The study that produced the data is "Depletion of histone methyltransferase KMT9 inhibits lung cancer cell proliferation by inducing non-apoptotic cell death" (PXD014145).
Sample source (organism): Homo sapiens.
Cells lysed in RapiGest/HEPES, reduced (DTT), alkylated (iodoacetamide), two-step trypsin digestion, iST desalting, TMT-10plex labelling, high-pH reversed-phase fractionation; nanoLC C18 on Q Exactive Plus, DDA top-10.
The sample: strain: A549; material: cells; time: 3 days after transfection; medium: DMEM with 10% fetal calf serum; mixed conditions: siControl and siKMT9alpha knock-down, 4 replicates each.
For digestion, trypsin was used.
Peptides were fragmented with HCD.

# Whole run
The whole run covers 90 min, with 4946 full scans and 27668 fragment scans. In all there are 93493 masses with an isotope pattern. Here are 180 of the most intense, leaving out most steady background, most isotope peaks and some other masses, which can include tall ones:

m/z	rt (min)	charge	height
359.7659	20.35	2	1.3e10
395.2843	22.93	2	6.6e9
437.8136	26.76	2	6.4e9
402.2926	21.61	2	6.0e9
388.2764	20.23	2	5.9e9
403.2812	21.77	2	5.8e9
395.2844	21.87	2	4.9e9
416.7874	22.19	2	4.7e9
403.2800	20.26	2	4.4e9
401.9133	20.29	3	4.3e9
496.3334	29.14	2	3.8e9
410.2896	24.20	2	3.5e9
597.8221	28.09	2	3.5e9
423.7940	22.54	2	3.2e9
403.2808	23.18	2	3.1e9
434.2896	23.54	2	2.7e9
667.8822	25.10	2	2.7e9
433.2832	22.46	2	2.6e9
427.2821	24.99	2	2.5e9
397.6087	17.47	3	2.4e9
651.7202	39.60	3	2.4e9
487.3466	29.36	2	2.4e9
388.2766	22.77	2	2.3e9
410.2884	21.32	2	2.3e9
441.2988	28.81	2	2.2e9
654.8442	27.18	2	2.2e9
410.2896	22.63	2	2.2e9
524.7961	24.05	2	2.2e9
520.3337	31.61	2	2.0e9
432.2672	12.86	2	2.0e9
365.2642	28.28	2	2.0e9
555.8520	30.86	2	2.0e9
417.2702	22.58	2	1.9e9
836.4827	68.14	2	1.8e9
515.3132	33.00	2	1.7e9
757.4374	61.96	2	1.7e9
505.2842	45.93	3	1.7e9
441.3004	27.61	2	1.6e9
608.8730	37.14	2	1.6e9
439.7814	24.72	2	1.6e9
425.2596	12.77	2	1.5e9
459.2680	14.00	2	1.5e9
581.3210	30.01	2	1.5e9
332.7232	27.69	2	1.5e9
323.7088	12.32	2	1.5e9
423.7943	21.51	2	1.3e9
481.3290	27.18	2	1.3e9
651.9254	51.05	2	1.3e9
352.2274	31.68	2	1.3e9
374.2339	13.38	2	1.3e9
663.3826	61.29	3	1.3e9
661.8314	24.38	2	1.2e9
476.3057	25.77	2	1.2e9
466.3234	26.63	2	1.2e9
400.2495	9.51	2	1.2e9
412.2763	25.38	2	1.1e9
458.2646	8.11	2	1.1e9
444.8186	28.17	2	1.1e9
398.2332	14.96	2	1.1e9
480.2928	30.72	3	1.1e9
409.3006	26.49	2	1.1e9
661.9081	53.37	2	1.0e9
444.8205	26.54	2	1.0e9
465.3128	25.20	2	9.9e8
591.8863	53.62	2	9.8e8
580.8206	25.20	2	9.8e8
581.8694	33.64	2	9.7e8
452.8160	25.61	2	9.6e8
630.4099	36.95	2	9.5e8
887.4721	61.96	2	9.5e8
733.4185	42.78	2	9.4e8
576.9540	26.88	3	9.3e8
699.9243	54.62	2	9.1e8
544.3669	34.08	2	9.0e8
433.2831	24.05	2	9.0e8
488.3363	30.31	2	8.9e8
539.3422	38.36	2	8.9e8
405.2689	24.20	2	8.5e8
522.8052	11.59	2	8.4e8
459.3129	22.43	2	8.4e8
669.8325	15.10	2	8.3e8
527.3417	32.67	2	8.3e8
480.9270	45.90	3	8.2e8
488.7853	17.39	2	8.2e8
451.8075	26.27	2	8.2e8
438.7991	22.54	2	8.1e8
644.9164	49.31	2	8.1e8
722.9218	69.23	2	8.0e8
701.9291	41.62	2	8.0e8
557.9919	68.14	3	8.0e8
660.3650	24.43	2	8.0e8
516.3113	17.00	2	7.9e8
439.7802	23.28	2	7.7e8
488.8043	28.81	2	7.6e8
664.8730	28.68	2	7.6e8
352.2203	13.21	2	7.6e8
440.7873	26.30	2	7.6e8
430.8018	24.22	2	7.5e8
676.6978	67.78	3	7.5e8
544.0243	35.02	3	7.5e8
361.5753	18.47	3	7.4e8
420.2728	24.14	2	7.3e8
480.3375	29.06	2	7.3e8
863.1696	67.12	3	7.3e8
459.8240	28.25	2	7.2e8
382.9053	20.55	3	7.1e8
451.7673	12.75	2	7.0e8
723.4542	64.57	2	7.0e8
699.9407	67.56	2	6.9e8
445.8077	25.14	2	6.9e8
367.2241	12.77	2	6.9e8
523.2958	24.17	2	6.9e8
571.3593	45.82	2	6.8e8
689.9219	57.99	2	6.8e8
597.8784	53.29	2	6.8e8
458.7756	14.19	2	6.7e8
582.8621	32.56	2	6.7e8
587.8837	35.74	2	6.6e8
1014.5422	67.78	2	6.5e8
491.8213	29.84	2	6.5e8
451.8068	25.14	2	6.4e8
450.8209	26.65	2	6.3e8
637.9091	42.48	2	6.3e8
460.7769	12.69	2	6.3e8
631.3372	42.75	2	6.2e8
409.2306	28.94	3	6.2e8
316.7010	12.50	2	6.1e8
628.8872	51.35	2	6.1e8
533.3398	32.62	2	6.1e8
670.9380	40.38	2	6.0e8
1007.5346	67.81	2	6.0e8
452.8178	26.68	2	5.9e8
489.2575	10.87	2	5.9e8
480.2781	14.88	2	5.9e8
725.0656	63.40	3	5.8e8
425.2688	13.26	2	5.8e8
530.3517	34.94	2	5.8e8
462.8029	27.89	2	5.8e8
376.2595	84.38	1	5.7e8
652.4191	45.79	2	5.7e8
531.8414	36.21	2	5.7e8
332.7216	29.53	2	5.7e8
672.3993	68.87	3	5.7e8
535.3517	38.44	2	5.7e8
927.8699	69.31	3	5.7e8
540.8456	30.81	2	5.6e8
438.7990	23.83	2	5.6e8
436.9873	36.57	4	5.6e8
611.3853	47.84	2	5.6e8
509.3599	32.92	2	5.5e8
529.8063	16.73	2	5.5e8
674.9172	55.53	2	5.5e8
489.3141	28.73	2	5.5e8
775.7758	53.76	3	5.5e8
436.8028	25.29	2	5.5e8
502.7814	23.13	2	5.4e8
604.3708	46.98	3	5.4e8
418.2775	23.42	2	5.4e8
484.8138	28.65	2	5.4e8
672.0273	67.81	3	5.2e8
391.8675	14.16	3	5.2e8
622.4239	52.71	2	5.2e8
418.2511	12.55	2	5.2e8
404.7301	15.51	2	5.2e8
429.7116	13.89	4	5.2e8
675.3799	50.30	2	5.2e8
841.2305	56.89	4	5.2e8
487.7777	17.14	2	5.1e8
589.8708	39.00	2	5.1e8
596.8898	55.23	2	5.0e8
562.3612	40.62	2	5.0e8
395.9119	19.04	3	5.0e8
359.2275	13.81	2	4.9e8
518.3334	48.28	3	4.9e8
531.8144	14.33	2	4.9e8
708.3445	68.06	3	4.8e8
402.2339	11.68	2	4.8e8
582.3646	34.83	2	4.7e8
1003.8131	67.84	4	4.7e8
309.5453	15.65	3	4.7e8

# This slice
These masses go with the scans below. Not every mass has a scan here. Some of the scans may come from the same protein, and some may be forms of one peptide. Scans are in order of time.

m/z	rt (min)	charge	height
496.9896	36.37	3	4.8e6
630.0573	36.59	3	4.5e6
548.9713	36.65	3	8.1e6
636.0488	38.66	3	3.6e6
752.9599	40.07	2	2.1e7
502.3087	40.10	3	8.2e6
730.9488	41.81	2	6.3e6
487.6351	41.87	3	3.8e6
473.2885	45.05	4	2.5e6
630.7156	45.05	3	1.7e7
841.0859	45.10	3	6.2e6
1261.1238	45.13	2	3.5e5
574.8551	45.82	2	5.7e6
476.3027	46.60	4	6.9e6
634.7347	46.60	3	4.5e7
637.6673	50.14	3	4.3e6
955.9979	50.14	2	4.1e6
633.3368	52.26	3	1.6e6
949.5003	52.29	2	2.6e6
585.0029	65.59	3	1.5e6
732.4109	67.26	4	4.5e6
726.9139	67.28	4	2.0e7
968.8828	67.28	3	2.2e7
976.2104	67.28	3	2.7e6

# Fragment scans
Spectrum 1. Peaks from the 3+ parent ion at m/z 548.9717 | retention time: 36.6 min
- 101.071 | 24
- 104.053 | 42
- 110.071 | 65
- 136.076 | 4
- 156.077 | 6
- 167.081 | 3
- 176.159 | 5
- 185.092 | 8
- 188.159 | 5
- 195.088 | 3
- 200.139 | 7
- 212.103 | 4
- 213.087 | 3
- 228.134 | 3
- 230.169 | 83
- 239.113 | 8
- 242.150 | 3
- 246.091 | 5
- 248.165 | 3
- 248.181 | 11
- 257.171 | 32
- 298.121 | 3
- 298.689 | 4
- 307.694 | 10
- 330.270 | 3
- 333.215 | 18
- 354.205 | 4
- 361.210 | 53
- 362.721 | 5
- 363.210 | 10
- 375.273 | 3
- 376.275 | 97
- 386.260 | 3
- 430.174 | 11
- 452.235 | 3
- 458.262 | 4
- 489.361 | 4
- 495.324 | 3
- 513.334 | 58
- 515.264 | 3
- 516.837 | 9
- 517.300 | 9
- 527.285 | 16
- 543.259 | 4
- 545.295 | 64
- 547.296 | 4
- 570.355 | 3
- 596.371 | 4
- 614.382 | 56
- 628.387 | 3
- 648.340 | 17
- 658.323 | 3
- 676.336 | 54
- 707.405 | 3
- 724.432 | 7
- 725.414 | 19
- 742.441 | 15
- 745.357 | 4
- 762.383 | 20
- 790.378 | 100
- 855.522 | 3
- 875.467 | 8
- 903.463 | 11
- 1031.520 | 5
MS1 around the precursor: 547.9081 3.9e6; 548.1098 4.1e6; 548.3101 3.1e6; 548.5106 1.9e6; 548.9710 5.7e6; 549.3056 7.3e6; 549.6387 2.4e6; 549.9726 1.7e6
Assigned peaks:
ion	m/z
y1	376.275
y2	513.334
y2++	257.171
y3	614.382
y3++	307.694
y4	742.441
y5	855.522
b1	361.210
b2	458.262
b3	545.295
b4	676.336
b5	790.378
b6	903.463
b7	1031.520
y2-H2O	495.324
y3-H2O	596.371
y3-H2O++	298.689
y4-H2O	724.432
y4-NH3	725.414
y4-H2O++	362.721
y4-NH3++	363.210
b3-H2O	527.285
b4-H2O	658.323
a1	333.215
a3	517.300
a4	648.340
a5	762.383
a6	875.467
internal PS-H2O	167.081
internal PS	185.092
internal NI-CO	200.139
internal NI	228.134
internal TH	239.113
internal IQ	242.150
internal MN	246.091
internal PSMN	430.174
internal PSMNI	543.259
immonium Q	101.071
immonium M	104.053
immonium H	110.071
intact tag	230.169
Interpretation: (+229.16)-MPSMNIQTHK(+229.16)
Match probability: 99%

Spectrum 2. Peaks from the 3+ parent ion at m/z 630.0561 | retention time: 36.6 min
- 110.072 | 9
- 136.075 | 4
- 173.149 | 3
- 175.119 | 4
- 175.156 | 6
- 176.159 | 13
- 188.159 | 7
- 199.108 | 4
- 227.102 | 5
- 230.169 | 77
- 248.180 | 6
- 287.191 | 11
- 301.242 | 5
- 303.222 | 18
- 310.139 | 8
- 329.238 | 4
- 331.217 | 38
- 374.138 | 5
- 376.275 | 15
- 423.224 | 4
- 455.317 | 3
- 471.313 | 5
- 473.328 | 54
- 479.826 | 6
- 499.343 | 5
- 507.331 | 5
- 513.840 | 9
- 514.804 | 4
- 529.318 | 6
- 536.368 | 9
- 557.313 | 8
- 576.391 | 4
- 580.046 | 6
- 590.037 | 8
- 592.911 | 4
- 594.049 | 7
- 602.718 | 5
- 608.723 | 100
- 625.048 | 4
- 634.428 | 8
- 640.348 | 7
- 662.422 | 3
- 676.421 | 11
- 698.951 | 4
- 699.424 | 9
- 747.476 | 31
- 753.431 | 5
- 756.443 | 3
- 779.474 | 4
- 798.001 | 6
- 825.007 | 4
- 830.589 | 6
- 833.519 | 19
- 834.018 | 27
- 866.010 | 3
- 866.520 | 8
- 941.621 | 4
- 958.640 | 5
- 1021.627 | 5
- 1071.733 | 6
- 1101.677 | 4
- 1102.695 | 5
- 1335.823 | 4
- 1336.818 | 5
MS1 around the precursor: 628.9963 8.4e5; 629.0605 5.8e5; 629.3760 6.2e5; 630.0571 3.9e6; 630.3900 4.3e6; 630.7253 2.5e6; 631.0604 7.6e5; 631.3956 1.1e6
Assigned peaks:
ion	m/z
y1	376.275
y2	473.328
y3	830.589
y4	958.640
y4++	479.826
y5	1071.733
y5++	536.368
y6++	592.911
y9++	779.474
b1	331.217
b3	557.313
y2-H2O	455.317
y4-NH3	941.621
y4-NH3++	471.313
y9-CH4SO++	747.476
b4-CH4SO	640.348
b5-CH4SO	753.431
b6-CH4SO	866.520
a1	303.222
a3	529.318
p-CH4SO+++	608.723
internal PEM(+15.99)	374.138
intact tag	230.169
Interpretation: (+229.16)-TPEM(+15.99)IIQK(+229.16)PK(+229.16)
Match probability: 99%

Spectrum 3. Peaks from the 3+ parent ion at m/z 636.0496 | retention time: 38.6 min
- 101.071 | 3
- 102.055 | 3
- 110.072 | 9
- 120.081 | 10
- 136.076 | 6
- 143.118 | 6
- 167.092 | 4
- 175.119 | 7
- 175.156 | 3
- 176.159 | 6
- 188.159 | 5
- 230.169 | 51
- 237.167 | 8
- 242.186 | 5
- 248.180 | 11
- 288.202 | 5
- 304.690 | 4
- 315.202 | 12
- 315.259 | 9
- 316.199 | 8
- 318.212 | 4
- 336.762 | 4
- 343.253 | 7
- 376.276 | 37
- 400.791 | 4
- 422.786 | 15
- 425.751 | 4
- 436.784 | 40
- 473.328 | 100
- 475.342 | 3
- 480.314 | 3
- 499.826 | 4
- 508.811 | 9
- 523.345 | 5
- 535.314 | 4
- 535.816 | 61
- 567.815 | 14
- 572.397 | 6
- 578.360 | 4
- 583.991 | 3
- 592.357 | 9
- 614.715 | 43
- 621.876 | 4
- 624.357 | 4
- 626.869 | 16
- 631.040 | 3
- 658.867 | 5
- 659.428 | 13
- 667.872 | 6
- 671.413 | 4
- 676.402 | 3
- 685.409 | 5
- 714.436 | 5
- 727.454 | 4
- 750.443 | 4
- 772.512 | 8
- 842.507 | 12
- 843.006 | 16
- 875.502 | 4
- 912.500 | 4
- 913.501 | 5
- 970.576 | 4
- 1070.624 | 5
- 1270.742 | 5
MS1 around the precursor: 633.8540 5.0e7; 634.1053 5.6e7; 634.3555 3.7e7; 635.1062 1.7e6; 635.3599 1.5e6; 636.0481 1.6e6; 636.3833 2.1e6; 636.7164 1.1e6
Assigned peaks:
ion	m/z
y1	376.276
y2	473.328
y2++	237.167
y3	572.397
y4	659.428
y5	772.512
b1	343.253
b4++	436.784
b6++	567.815
b7++	624.357
b8++	667.872
y7-CH4SO	970.576
b6-CH4SO	1070.624
b8-CH4SO	1270.742
b8-H2O++	658.867
a1	315.259
p-CH4SO+++	614.715
intact tag	230.169
Interpretation: (+229.16)-IK(+229.16)GDM(+15.99)DISVPK(+229.16)
Match probability: 99%

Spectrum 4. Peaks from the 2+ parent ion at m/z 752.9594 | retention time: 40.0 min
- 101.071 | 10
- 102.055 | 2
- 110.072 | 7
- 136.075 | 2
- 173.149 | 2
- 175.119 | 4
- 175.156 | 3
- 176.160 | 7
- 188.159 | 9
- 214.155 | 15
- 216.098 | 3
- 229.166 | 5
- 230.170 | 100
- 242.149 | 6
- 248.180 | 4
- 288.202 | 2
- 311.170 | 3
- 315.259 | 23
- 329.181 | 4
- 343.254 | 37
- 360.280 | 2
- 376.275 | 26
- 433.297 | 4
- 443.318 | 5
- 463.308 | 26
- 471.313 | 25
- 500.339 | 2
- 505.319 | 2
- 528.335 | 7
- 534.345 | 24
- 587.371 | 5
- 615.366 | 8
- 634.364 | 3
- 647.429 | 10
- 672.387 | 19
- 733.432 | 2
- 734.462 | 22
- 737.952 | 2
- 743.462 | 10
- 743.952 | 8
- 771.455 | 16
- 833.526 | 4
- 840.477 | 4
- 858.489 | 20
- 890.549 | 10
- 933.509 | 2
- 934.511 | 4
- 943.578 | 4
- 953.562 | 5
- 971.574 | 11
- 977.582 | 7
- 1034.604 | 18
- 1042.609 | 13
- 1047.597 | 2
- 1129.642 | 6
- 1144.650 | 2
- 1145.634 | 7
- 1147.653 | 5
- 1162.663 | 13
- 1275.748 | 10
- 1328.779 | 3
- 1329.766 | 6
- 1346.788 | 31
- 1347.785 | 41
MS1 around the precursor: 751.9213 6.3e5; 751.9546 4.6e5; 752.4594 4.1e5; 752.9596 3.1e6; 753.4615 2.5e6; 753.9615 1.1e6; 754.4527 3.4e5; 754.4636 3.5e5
Assigned peaks:
ion	m/z
y1	376.275
y2	463.308
y3	534.345
y4	647.429
y5	734.462
y6	833.526
y7	890.549
y8	977.582
y9	1034.604
y10	1162.663
b1	343.254
b2	471.313
b3	528.335
b4	615.366
b5	672.387
b6	771.455
b7	858.489
b8	971.574
b9	1042.609
b10	1129.642
y10-H2O	1144.650
y10-NH3	1145.634
b7-H2O	840.477
b8-H2O	953.562
a1	315.259
a2	443.318
a3	500.339
a4	587.371
a6	743.462
a8	943.578
p-H2O++	743.952
immonium Q	101.071
intact tag	230.170
Interpretation: (+229.16)-LQGSGVSLASK(+229.16)
Match probability: 99%

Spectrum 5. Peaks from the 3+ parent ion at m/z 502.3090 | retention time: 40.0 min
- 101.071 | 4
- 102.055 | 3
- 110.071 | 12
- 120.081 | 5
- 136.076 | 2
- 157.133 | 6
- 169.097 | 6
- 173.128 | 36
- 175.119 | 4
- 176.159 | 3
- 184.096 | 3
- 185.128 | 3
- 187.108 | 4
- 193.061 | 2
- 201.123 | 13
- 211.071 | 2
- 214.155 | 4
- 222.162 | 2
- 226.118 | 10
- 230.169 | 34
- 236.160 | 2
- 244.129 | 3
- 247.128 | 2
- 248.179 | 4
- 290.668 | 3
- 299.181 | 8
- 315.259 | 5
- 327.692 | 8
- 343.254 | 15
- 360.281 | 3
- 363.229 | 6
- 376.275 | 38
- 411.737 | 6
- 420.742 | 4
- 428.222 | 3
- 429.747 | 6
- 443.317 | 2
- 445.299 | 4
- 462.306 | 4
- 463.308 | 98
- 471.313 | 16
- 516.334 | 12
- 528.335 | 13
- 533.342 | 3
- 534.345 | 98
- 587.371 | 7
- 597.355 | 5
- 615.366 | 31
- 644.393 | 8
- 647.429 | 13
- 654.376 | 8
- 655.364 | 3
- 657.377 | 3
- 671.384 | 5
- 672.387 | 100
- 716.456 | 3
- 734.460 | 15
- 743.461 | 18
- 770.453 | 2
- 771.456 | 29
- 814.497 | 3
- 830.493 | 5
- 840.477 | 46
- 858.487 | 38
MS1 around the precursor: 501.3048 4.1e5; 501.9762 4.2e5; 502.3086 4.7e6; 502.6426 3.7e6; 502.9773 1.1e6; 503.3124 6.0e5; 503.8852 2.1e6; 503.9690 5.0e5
The same neutral mass as scan 4, at another charge and at about the same time. The peaks in common include scan 4's b5, b6, b7, y1, y2, y3, y4 and y5.
Assigned peaks:
ion	m/z
y1	376.275
y2	463.308
y3	534.345
y4	647.429
y5	734.460
b1	343.254
b2	471.313
b3	528.335
b4	615.366
b5	672.387
b6	771.456
b7	858.487
y2-H2O	445.299
y3-H2O	516.334
y5-H2O	716.456
b4-H2O	597.355
b5-H2O	654.376
b5-NH3	655.364
b7-H2O	840.477
a1	315.259
a2	443.317
a4	587.371
a5	644.393
a6	743.461
a7	830.493
internal LA-CO	157.133
internal VS-H2O	169.097
internal SL-CO	173.128
internal LA	185.128
internal VS	187.108
internal SL	201.123
internal SGV-H2O	226.118
internal SGV	244.129
immonium Q	101.071
intact tag	230.169
Interpretation: (+229.16)-LQGSGVSLASK(+229.16)
Match probability: 99%

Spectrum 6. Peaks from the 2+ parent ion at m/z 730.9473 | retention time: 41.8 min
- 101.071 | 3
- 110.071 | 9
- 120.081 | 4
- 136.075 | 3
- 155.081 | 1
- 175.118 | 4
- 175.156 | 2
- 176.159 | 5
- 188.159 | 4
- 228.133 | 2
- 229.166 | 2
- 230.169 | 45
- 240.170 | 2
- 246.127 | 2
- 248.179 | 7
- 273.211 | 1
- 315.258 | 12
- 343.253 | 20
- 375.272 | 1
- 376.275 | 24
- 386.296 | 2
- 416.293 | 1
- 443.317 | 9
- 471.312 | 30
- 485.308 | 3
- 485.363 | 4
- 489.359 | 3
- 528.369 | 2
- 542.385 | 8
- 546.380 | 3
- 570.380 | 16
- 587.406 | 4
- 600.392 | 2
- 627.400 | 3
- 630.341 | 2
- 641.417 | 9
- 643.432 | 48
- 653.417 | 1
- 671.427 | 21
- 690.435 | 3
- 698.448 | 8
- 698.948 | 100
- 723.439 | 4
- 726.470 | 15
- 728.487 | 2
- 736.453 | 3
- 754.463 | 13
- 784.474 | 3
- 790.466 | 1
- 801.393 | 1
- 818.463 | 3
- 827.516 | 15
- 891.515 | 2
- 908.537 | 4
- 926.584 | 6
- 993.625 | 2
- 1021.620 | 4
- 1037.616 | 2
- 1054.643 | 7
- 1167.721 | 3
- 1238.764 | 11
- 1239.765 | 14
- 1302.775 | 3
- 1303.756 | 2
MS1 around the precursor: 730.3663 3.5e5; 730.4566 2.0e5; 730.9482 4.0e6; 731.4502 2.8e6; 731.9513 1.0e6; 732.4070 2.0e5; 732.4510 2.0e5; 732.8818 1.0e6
Assigned peaks:
ion	m/z
y1	376.275
y2	489.359
y3	546.380
y4	643.432
y5	790.466
y6	891.515
b1	343.253
b2	471.312
b3	570.380
b4	671.427
b5	818.463
y3-H2O	528.369
y5-CH4SO	726.470
y6-CH4SO	827.516
y7-CH4SO	926.584
y8-CH4SO	1054.643
b4-H2O	653.417
b5-CH4SO	754.463
b7-CH4SO	908.537
b8-CH4SO	1021.620
a1	315.258
a2	443.317
a3	542.385
p-CH4SO++	698.948
immonium Q	101.071
intact tag	230.169
Interpretation: (+229.16)-LQVTM(+15.99)PGIK(+229.16)
Match probability: 99%

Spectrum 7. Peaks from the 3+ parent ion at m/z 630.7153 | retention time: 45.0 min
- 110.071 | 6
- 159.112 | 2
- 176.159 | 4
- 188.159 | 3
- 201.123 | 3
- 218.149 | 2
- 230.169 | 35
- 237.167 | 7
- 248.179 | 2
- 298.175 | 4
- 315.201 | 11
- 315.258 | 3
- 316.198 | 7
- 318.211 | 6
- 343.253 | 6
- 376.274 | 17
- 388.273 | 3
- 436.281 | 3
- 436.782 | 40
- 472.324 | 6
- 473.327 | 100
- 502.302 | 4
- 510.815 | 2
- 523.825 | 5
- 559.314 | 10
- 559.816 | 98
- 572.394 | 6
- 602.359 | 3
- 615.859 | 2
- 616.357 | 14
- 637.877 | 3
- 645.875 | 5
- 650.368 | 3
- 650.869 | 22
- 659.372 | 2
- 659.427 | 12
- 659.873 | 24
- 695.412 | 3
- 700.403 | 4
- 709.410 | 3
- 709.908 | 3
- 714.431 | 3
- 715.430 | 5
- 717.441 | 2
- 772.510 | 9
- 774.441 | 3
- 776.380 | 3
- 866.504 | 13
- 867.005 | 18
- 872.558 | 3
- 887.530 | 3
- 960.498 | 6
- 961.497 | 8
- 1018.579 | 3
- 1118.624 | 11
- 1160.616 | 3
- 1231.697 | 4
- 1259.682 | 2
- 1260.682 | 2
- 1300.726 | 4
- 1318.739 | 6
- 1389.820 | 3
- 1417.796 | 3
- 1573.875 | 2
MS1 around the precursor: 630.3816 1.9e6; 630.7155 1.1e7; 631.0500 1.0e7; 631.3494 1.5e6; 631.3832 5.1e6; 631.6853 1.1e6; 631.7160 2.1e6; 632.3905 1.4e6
Compared with scan 3, the neutral mass is about 16.00 Da lighter. The peaks in common include that scan's b1, b4++, y1, y2, y2++, y3, y4 and y5. Shifted by that mass, divided by the ion's charge: scan 3's b6++ to 559.816, b7++ to 616.357, b8++ to 659.873.
Assigned peaks:
ion	m/z
y1	376.274
y2	473.327
y2++	237.167
y3	572.394
y4	659.427
y5	772.510
y6	887.530
y7	1018.579
y10++	774.441
b1	343.253
b4	872.558
b4++	436.782
b5++	502.302
b6	1118.624
b6++	559.816
b7	1231.697
b7++	616.357
b8	1318.739
b8++	659.873
b9	1417.796
b9++	709.410
b8-H2O	1300.726
b8-H2O++	650.869
b9-H2O++	700.403
a1	315.258
a9	1389.820
internal IS	201.123
intact tag	230.169
b9++ isotope	709.908
Interpretation: (+229.16)-IK(+229.16)GDMDISVPK(+229.16)
Match probability: 99%

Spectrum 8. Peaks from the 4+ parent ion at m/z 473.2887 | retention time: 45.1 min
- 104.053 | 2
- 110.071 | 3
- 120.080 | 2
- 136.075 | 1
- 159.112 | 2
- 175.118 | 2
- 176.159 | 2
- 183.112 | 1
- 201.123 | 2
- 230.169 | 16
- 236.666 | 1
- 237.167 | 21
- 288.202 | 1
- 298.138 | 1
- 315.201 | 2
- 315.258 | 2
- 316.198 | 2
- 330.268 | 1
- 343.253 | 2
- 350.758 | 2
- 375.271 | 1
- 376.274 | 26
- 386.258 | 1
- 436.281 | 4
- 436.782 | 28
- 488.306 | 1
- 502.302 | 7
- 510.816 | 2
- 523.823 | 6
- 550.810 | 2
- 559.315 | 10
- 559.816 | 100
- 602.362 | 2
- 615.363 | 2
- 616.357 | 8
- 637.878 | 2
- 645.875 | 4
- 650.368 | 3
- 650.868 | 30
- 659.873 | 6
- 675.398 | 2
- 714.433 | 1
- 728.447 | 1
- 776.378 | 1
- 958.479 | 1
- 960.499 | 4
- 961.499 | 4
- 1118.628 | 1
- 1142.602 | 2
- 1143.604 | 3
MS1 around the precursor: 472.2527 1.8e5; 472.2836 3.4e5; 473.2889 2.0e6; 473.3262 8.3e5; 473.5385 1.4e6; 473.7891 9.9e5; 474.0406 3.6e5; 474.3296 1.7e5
The same neutral mass as scan 7, at another charge and at about the same time. Recurring here: that scan's b4++, b5++, b6, b6++, b7++, b8++, y1 and y2++.
Assigned peaks:
ion	m/z
y1	376.274
y2++	237.167
b1	343.253
b2++	350.758
b4++	436.782
b5++	502.302
b6	1118.628
b6++	559.816
b7++	616.357
b8++	659.873
b6-H2O++	550.810
b8-H2O++	650.868
a1	315.258
internal IS-H2O	183.112
internal IS	201.123
immonium M	104.053
intact tag	230.169
Interpretation: (+229.16)-IK(+229.16)GDMDISVPK(+229.16)
Match probability: 99%

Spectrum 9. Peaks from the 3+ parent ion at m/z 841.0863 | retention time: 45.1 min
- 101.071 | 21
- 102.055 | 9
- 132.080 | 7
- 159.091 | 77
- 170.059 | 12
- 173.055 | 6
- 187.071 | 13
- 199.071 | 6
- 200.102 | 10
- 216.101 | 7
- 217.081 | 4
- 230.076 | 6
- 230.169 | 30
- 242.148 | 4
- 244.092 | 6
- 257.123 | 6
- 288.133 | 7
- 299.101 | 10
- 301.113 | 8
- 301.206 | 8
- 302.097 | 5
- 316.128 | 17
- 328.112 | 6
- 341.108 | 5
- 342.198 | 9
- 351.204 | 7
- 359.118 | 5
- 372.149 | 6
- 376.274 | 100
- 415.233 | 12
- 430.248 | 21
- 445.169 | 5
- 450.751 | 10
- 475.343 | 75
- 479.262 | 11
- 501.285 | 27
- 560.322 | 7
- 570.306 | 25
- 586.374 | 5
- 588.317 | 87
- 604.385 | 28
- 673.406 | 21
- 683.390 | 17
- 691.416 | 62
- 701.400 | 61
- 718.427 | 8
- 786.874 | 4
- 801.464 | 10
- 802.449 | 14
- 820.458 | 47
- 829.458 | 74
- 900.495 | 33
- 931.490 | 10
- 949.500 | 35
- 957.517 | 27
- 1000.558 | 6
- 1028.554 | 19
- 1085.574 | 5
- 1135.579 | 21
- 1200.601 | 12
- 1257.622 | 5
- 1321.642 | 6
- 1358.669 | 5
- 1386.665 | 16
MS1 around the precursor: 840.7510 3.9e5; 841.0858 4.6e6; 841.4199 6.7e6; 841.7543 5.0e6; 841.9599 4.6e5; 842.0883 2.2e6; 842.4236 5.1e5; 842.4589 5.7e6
Assigned peaks:
ion	m/z
y1	376.274
y2	475.343
y3	604.385
y4	691.416
y5	820.458
y6	949.500
y7	1135.579
y9	1321.642
b1	301.206
b2	430.248
b3	501.285
b4	588.317
b5	701.400
b6	829.458
b7	900.495
b8	957.517
b9	1028.554
b10	1085.574
b11	1200.601
b12	1257.622
b13	1386.665
y3-H2O	586.374
y4-H2O	673.406
y5-H2O	802.449
y6-H2O	931.490
b4-H2O	570.306
b5-H2O	683.390
a4	560.322
a6	801.464
a9	1000.558
a13	1358.669
internal GD	173.055
internal GE	187.071
internal ES-H2O	199.071
internal QA	200.102
internal ES	217.081
internal GDG	230.076
internal IQ	242.148
internal AGD	244.092
internal QAG	257.123
internal EW-CO	288.133
internal GAGD	301.113
internal DGE	302.097
internal EW	316.128
internal GDGE	359.118
internal EWE	445.169
immonium Q	101.071
immonium E	102.055
immonium W	159.091
intact tag	230.169
Interpretation: (+229.16)-AEASIQAGAGDGEWEESEVK(+229.16)
Match probability: 99%

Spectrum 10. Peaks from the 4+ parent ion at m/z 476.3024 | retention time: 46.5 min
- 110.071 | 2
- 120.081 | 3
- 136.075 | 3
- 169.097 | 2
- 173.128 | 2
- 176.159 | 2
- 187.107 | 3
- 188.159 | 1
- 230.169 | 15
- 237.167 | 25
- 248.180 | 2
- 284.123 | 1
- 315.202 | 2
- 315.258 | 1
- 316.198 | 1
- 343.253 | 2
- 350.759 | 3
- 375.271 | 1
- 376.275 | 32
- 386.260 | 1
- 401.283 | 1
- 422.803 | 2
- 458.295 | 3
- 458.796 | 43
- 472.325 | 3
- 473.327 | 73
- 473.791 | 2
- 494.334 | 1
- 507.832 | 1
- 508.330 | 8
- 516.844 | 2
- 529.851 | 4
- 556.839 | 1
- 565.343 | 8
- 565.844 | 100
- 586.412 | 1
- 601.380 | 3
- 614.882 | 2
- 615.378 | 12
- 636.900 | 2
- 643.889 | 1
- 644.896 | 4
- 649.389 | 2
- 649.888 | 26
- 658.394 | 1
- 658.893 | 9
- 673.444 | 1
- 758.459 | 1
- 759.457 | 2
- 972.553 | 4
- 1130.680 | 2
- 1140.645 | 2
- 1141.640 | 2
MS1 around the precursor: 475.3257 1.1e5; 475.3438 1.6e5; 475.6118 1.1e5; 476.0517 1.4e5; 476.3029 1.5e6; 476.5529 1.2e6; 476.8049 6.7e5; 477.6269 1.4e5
Assigned peaks:
ion	m/z
y1	376.275
y2	473.327
y2++	237.167
y3	586.412
y4	673.444
b1	343.253
b2++	350.759
b3++	401.283
b4++	458.796
b5++	508.330
b6	1130.680
b6++	565.844
b7++	615.378
b8++	658.893
b6-H2O++	556.839
b8-H2O++	649.888
a1	315.258
internal VS-H2O	169.097
internal VS	187.107
intact tag	230.169
Interpretation: (+229.16)-LK(+229.16)TDVDVSLPK(+229.16)
Match probability: 99%

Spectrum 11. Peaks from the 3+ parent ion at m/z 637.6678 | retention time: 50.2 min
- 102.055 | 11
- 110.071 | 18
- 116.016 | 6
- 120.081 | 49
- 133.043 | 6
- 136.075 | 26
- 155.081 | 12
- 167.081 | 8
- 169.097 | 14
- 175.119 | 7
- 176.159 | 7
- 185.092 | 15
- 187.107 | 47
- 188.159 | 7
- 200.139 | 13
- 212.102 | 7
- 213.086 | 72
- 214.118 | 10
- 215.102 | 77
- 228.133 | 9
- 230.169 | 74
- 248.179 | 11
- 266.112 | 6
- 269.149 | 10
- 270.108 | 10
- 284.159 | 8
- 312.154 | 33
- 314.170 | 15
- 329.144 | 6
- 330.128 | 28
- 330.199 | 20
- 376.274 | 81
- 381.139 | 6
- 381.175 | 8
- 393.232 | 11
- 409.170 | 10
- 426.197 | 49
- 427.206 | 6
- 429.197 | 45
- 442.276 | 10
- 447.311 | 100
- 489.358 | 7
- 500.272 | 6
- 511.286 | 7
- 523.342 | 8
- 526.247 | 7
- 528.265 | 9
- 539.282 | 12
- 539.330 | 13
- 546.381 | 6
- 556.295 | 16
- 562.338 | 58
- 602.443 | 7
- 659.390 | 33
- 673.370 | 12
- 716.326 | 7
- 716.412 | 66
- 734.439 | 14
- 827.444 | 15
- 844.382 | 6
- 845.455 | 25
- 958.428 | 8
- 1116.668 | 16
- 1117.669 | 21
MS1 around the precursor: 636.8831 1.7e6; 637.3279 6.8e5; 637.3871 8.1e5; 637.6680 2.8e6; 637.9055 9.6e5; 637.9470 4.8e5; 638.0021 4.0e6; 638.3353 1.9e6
Assigned peaks:
ion	m/z
y1	376.274
y2	447.311
y3	562.338
y4	659.390
y4++	330.199
y5	716.412
y6	845.455
b2	215.102
b3	314.170
b4	429.197
b5	528.265
y6-H2O	827.444
a2	187.107
a5	500.272
internal GP	155.081
internal PD-CO	185.092
internal NI-CO	200.139
internal PD	213.086
internal VN	214.118
internal NI	228.133
internal GPD	270.108
internal DVP	312.154
internal DVN	329.144
internal DVD	330.128
internal PDVN	426.197
internal PDVNI	539.282
immonium E	102.055
intact tag	230.169
Interpretation: VDVDVPDVNIEGPDAK(+229.16)
Match probability: 99%

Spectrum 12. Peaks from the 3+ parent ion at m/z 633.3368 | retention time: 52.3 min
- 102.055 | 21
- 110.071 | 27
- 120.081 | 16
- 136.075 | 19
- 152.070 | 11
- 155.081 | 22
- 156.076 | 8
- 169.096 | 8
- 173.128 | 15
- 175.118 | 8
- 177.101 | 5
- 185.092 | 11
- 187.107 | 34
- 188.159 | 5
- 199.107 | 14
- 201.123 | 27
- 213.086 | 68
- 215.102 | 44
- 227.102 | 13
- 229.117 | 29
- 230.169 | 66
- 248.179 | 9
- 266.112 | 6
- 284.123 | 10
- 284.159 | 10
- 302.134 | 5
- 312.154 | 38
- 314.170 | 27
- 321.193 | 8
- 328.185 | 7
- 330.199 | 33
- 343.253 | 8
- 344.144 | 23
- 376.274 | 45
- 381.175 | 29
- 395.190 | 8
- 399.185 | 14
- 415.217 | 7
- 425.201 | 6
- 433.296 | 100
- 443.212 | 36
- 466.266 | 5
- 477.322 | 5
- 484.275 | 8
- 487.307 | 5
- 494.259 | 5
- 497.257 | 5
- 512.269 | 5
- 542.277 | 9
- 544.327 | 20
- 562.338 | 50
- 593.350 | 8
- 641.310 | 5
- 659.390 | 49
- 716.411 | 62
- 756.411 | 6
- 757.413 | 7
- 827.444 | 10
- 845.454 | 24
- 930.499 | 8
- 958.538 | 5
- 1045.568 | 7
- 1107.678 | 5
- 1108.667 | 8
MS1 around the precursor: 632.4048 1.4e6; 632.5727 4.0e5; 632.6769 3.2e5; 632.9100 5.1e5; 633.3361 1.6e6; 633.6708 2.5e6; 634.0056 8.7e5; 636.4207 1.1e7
Assigned peaks:
ion	m/z
y1	376.274
y2	433.296
y3	562.338
y4	659.390
y4++	330.199
y5	716.411
y6	845.454
y7	958.538
y8	1045.568
b2	215.102
b3	314.170
b4	443.212
b5	542.277
y3-H2O	544.327
y4-H2O++	321.193
y6-H2O	827.444
b4-H2O	425.201
a2	187.107
a4	415.217
internal GP	155.081
internal SL-CO	173.128
internal PD-CO	185.092
internal PE-CO	199.107
internal SL	201.123
internal PD	213.086
internal PE	227.102
internal VE	229.117
internal EGP-H2O	266.112
internal EGP	284.123
internal DVS	302.134
internal VPD	312.154
internal VEV	328.185
internal DVE	344.144
internal PDVS	399.185
internal PDVSL	512.269
internal PDVSLE	641.310
immonium E	102.055
intact tag	230.169
Interpretation: VDVEVPDVSLEGPEGK(+229.16)
Match probability: 99%

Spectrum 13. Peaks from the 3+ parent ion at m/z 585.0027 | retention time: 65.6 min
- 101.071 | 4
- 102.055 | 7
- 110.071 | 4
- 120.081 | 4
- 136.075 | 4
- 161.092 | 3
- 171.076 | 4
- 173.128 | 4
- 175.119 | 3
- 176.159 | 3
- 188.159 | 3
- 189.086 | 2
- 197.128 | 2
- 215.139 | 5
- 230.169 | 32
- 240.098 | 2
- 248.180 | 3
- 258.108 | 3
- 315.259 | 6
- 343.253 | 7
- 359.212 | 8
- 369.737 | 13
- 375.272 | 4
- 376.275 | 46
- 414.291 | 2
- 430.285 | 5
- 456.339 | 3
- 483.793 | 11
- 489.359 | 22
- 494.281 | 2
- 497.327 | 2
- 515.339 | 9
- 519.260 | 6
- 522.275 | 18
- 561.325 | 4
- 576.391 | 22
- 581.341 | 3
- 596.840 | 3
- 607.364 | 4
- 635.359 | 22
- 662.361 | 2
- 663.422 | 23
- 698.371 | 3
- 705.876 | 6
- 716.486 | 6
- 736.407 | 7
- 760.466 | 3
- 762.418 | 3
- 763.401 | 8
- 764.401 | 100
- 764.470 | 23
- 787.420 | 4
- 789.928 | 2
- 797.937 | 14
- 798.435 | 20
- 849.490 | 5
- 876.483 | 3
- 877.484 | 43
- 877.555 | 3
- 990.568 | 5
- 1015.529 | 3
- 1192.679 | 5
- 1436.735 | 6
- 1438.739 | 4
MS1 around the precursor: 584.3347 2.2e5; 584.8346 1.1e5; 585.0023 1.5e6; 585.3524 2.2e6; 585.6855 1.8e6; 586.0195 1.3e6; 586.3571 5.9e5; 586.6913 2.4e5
Assigned peaks:
ion	m/z
y1	376.275
y2	489.359
y4	716.486
y6++	483.793
y8	1192.679
y8++	596.840
y9++	662.361
y10++	705.876
b1	343.253
b2	430.285
b3	561.325
b5	787.420
a1	315.259
immonium E	102.055
intact tag	230.169
Interpretation: (+229.16)-ISMPEIDLNLK(+229.16) and a sodium ion in place of a proton (+21.982 Da), position not fixed by the fragments
Match probability: 90%

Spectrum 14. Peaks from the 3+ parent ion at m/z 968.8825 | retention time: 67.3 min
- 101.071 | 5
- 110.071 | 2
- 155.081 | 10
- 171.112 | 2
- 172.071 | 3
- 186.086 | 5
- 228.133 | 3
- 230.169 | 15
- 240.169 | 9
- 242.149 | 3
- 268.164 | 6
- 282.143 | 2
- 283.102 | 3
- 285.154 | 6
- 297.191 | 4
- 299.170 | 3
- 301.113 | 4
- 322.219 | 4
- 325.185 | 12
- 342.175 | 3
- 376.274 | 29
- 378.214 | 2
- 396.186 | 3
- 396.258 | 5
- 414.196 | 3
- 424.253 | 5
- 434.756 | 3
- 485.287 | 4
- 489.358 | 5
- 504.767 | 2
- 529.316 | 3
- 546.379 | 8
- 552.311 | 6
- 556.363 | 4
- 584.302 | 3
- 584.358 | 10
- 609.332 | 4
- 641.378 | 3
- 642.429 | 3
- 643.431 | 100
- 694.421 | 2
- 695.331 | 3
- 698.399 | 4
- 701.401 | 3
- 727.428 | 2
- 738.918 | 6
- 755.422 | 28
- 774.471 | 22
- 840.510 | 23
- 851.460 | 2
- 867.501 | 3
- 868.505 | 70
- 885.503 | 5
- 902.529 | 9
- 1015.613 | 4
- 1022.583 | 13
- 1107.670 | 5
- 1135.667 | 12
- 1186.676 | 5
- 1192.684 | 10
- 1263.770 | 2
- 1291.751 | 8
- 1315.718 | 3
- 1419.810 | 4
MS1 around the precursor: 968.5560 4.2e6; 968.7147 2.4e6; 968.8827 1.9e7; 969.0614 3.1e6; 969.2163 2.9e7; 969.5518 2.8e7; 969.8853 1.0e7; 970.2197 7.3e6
Assigned peaks:
ion	m/z
y1	376.274
y2	489.358
y3	546.379
y4	643.431
y4++	322.219
y5	774.471
y6	902.529
y7	1015.613
y9	1186.676
y10	1315.718
b3	485.287
b4	584.358
b5	641.378
b6	698.399
b7	755.422
b8	868.505
b10	1022.583
b11	1135.667
b12	1192.684
b13	1291.751
b14	1419.810
a4	556.363
a7	727.428
a8	840.510
a11	1107.670
internal PG	155.081
internal GL	171.112
internal GN	172.071
internal QG	186.086
internal VQ	228.133
internal LQ	242.149
internal GLP	268.164
internal EGN-H2O	283.102
internal GVQ	285.154
internal QGL	299.170
internal EGN	301.113
internal GGLP	325.185
internal GVQG	342.175
internal LEGN	414.196
internal PGIGV	424.253
internal PGIGVQ	552.311
immonium Q	101.071
intact tag	230.169
Interpretation: (+229.16)-GPTVGGGLPGIGVQGLEGNLQMPGIK(+229.16)
Match probability: 99%

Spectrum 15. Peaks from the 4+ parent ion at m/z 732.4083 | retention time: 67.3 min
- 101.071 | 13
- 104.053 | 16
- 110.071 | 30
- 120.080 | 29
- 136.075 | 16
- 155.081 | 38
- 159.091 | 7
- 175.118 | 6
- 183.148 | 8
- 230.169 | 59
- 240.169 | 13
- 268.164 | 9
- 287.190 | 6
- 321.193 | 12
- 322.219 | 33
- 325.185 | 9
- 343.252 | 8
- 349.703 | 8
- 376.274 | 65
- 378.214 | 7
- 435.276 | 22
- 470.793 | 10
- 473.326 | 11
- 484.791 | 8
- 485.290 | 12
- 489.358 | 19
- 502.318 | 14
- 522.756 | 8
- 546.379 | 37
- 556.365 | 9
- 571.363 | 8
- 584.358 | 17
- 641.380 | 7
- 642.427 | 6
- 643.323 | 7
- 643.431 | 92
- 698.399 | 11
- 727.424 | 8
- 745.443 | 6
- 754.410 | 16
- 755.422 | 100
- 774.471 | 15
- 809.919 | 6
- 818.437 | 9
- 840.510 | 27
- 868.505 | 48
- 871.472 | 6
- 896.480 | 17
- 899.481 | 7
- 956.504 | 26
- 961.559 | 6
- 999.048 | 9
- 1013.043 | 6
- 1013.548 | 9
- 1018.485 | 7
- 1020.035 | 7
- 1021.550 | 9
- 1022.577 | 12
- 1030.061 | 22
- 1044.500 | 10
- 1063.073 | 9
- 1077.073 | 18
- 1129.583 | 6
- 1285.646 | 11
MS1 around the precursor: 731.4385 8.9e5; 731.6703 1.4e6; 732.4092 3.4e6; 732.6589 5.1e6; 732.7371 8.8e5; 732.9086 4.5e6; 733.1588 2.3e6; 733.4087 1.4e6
Relative to scan 14, the neutral mass is about 21.98 Da heavier. The peaks in common include that scan's b8, b10, y1, y2, y3, y4, y4++ and y5.
Assigned peaks:
ion	m/z
y1	376.274
y2	489.358
y3	546.379
y4	643.431
y4++	322.219
y5	774.471
y12++	754.410
y13++	818.437
y15++	896.480
y18++	1030.061
b1	287.190
b3	485.290
b4	584.358
b5	641.380
b6	698.399
b7	755.422
b8	868.505
b10	1022.577
y13-NH3++	809.919
y18-NH3++	1021.550
a4	556.365
a7	727.424
a8	840.510
internal PG	155.081
internal GLP	268.164
internal GGLP	325.185
immonium Q	101.071
immonium M	104.053
intact tag	230.169
Interpretation: (+229.16)-GPTVGGGLPGIGVQGLEGNLQMPGIK(+229.16) with a sodium ion in place of a proton (+21.982 Da); the site is not settled
Match probability: 90%

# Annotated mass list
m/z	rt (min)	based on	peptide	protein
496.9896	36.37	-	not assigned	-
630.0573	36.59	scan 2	(+229.16)-TPEM(+15.99)IIQK(+229.16)PK(+229.16)	AHNAK
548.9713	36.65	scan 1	(+229.16)-MPSMNIQTHK(+229.16)	AHNAK
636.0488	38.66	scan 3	(+229.16)-IK(+229.16)GDM(+15.99)DISVPK(+229.16)	AHNAK
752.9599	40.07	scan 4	(+229.16)-LQGSGVSLASK(+229.16)	AHNAK
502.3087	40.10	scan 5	(+229.16)-LQGSGVSLASK(+229.16)	AHNAK
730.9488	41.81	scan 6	(+229.16)-LQVTM(+15.99)PGIK(+229.16)	AHNAK
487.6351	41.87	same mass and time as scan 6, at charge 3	(+229.16)-LQVTM(+15.99)PGIK(+229.16)	AHNAK
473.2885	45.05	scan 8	(+229.16)-IK(+229.16)GDMDISVPK(+229.16)	AHNAK
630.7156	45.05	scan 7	(+229.16)-IK(+229.16)GDMDISVPK(+229.16)	AHNAK
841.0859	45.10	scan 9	(+229.16)-AEASIQAGAGDGEWEESEVK(+229.16)	AHNAK
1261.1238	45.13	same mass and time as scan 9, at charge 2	(+229.16)-AEASIQAGAGDGEWEESEVK(+229.16)	AHNAK
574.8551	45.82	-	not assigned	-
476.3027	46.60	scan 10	(+229.16)-LK(+229.16)TDVDVSLPK(+229.16)	AHNAK
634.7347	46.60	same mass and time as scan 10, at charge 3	(+229.16)-LK(+229.16)TDVDVSLPK(+229.16)	AHNAK
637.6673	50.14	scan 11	VDVDVPDVNIEGPDAK(+229.16)	AHNAK
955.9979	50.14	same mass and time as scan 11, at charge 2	VDVDVPDVNIEGPDAK(+229.16)	AHNAK
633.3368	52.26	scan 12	VDVEVPDVSLEGPEGK(+229.16)	AHNAK
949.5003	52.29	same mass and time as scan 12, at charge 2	VDVEVPDVSLEGPEGK(+229.16)	AHNAK
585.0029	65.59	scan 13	(+229.16)-ISMPEIDLNLK(+229.16) and a sodium ion in place of a proton (+21.982 Da), position not fixed by the fragments	AHNAK
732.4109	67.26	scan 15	(+229.16)-GPTVGGGLPGIGVQGLEGNLQMPGIK(+229.16) + a sodium ion in place of a proton (+21.982 Da) (site open)	AHNAK
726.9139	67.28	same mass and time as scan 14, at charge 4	(+229.16)-GPTVGGGLPGIGVQGLEGNLQMPGIK(+229.16)	AHNAK
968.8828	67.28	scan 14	(+229.16)-GPTVGGGLPGIGVQGLEGNLQMPGIK(+229.16)	AHNAK
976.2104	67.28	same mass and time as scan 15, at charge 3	(+229.16)-GPTVGGGLPGIGVQGLEGNLQMPGIK(+229.16) + a sodium ion in place of a proton (+21.982 Da) (site open)	AHNAK

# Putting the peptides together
- Scans 1, 2, 3, 4, 5, 6, 7, 8, 9, 10, 11, 12, 13, 14 and 15: 11 peptides of Neuroblast differentiation-associated protein AHNAK (AHNAK, Q09666). These scans cover residues 244-252, 490-499, 1290-1305, 1569-1578, 1593-1603, 3186-3201, 3293-3303, 4533-4543, 5473-5498, 5687-5706 and 5848-5858 of its 5890 residues.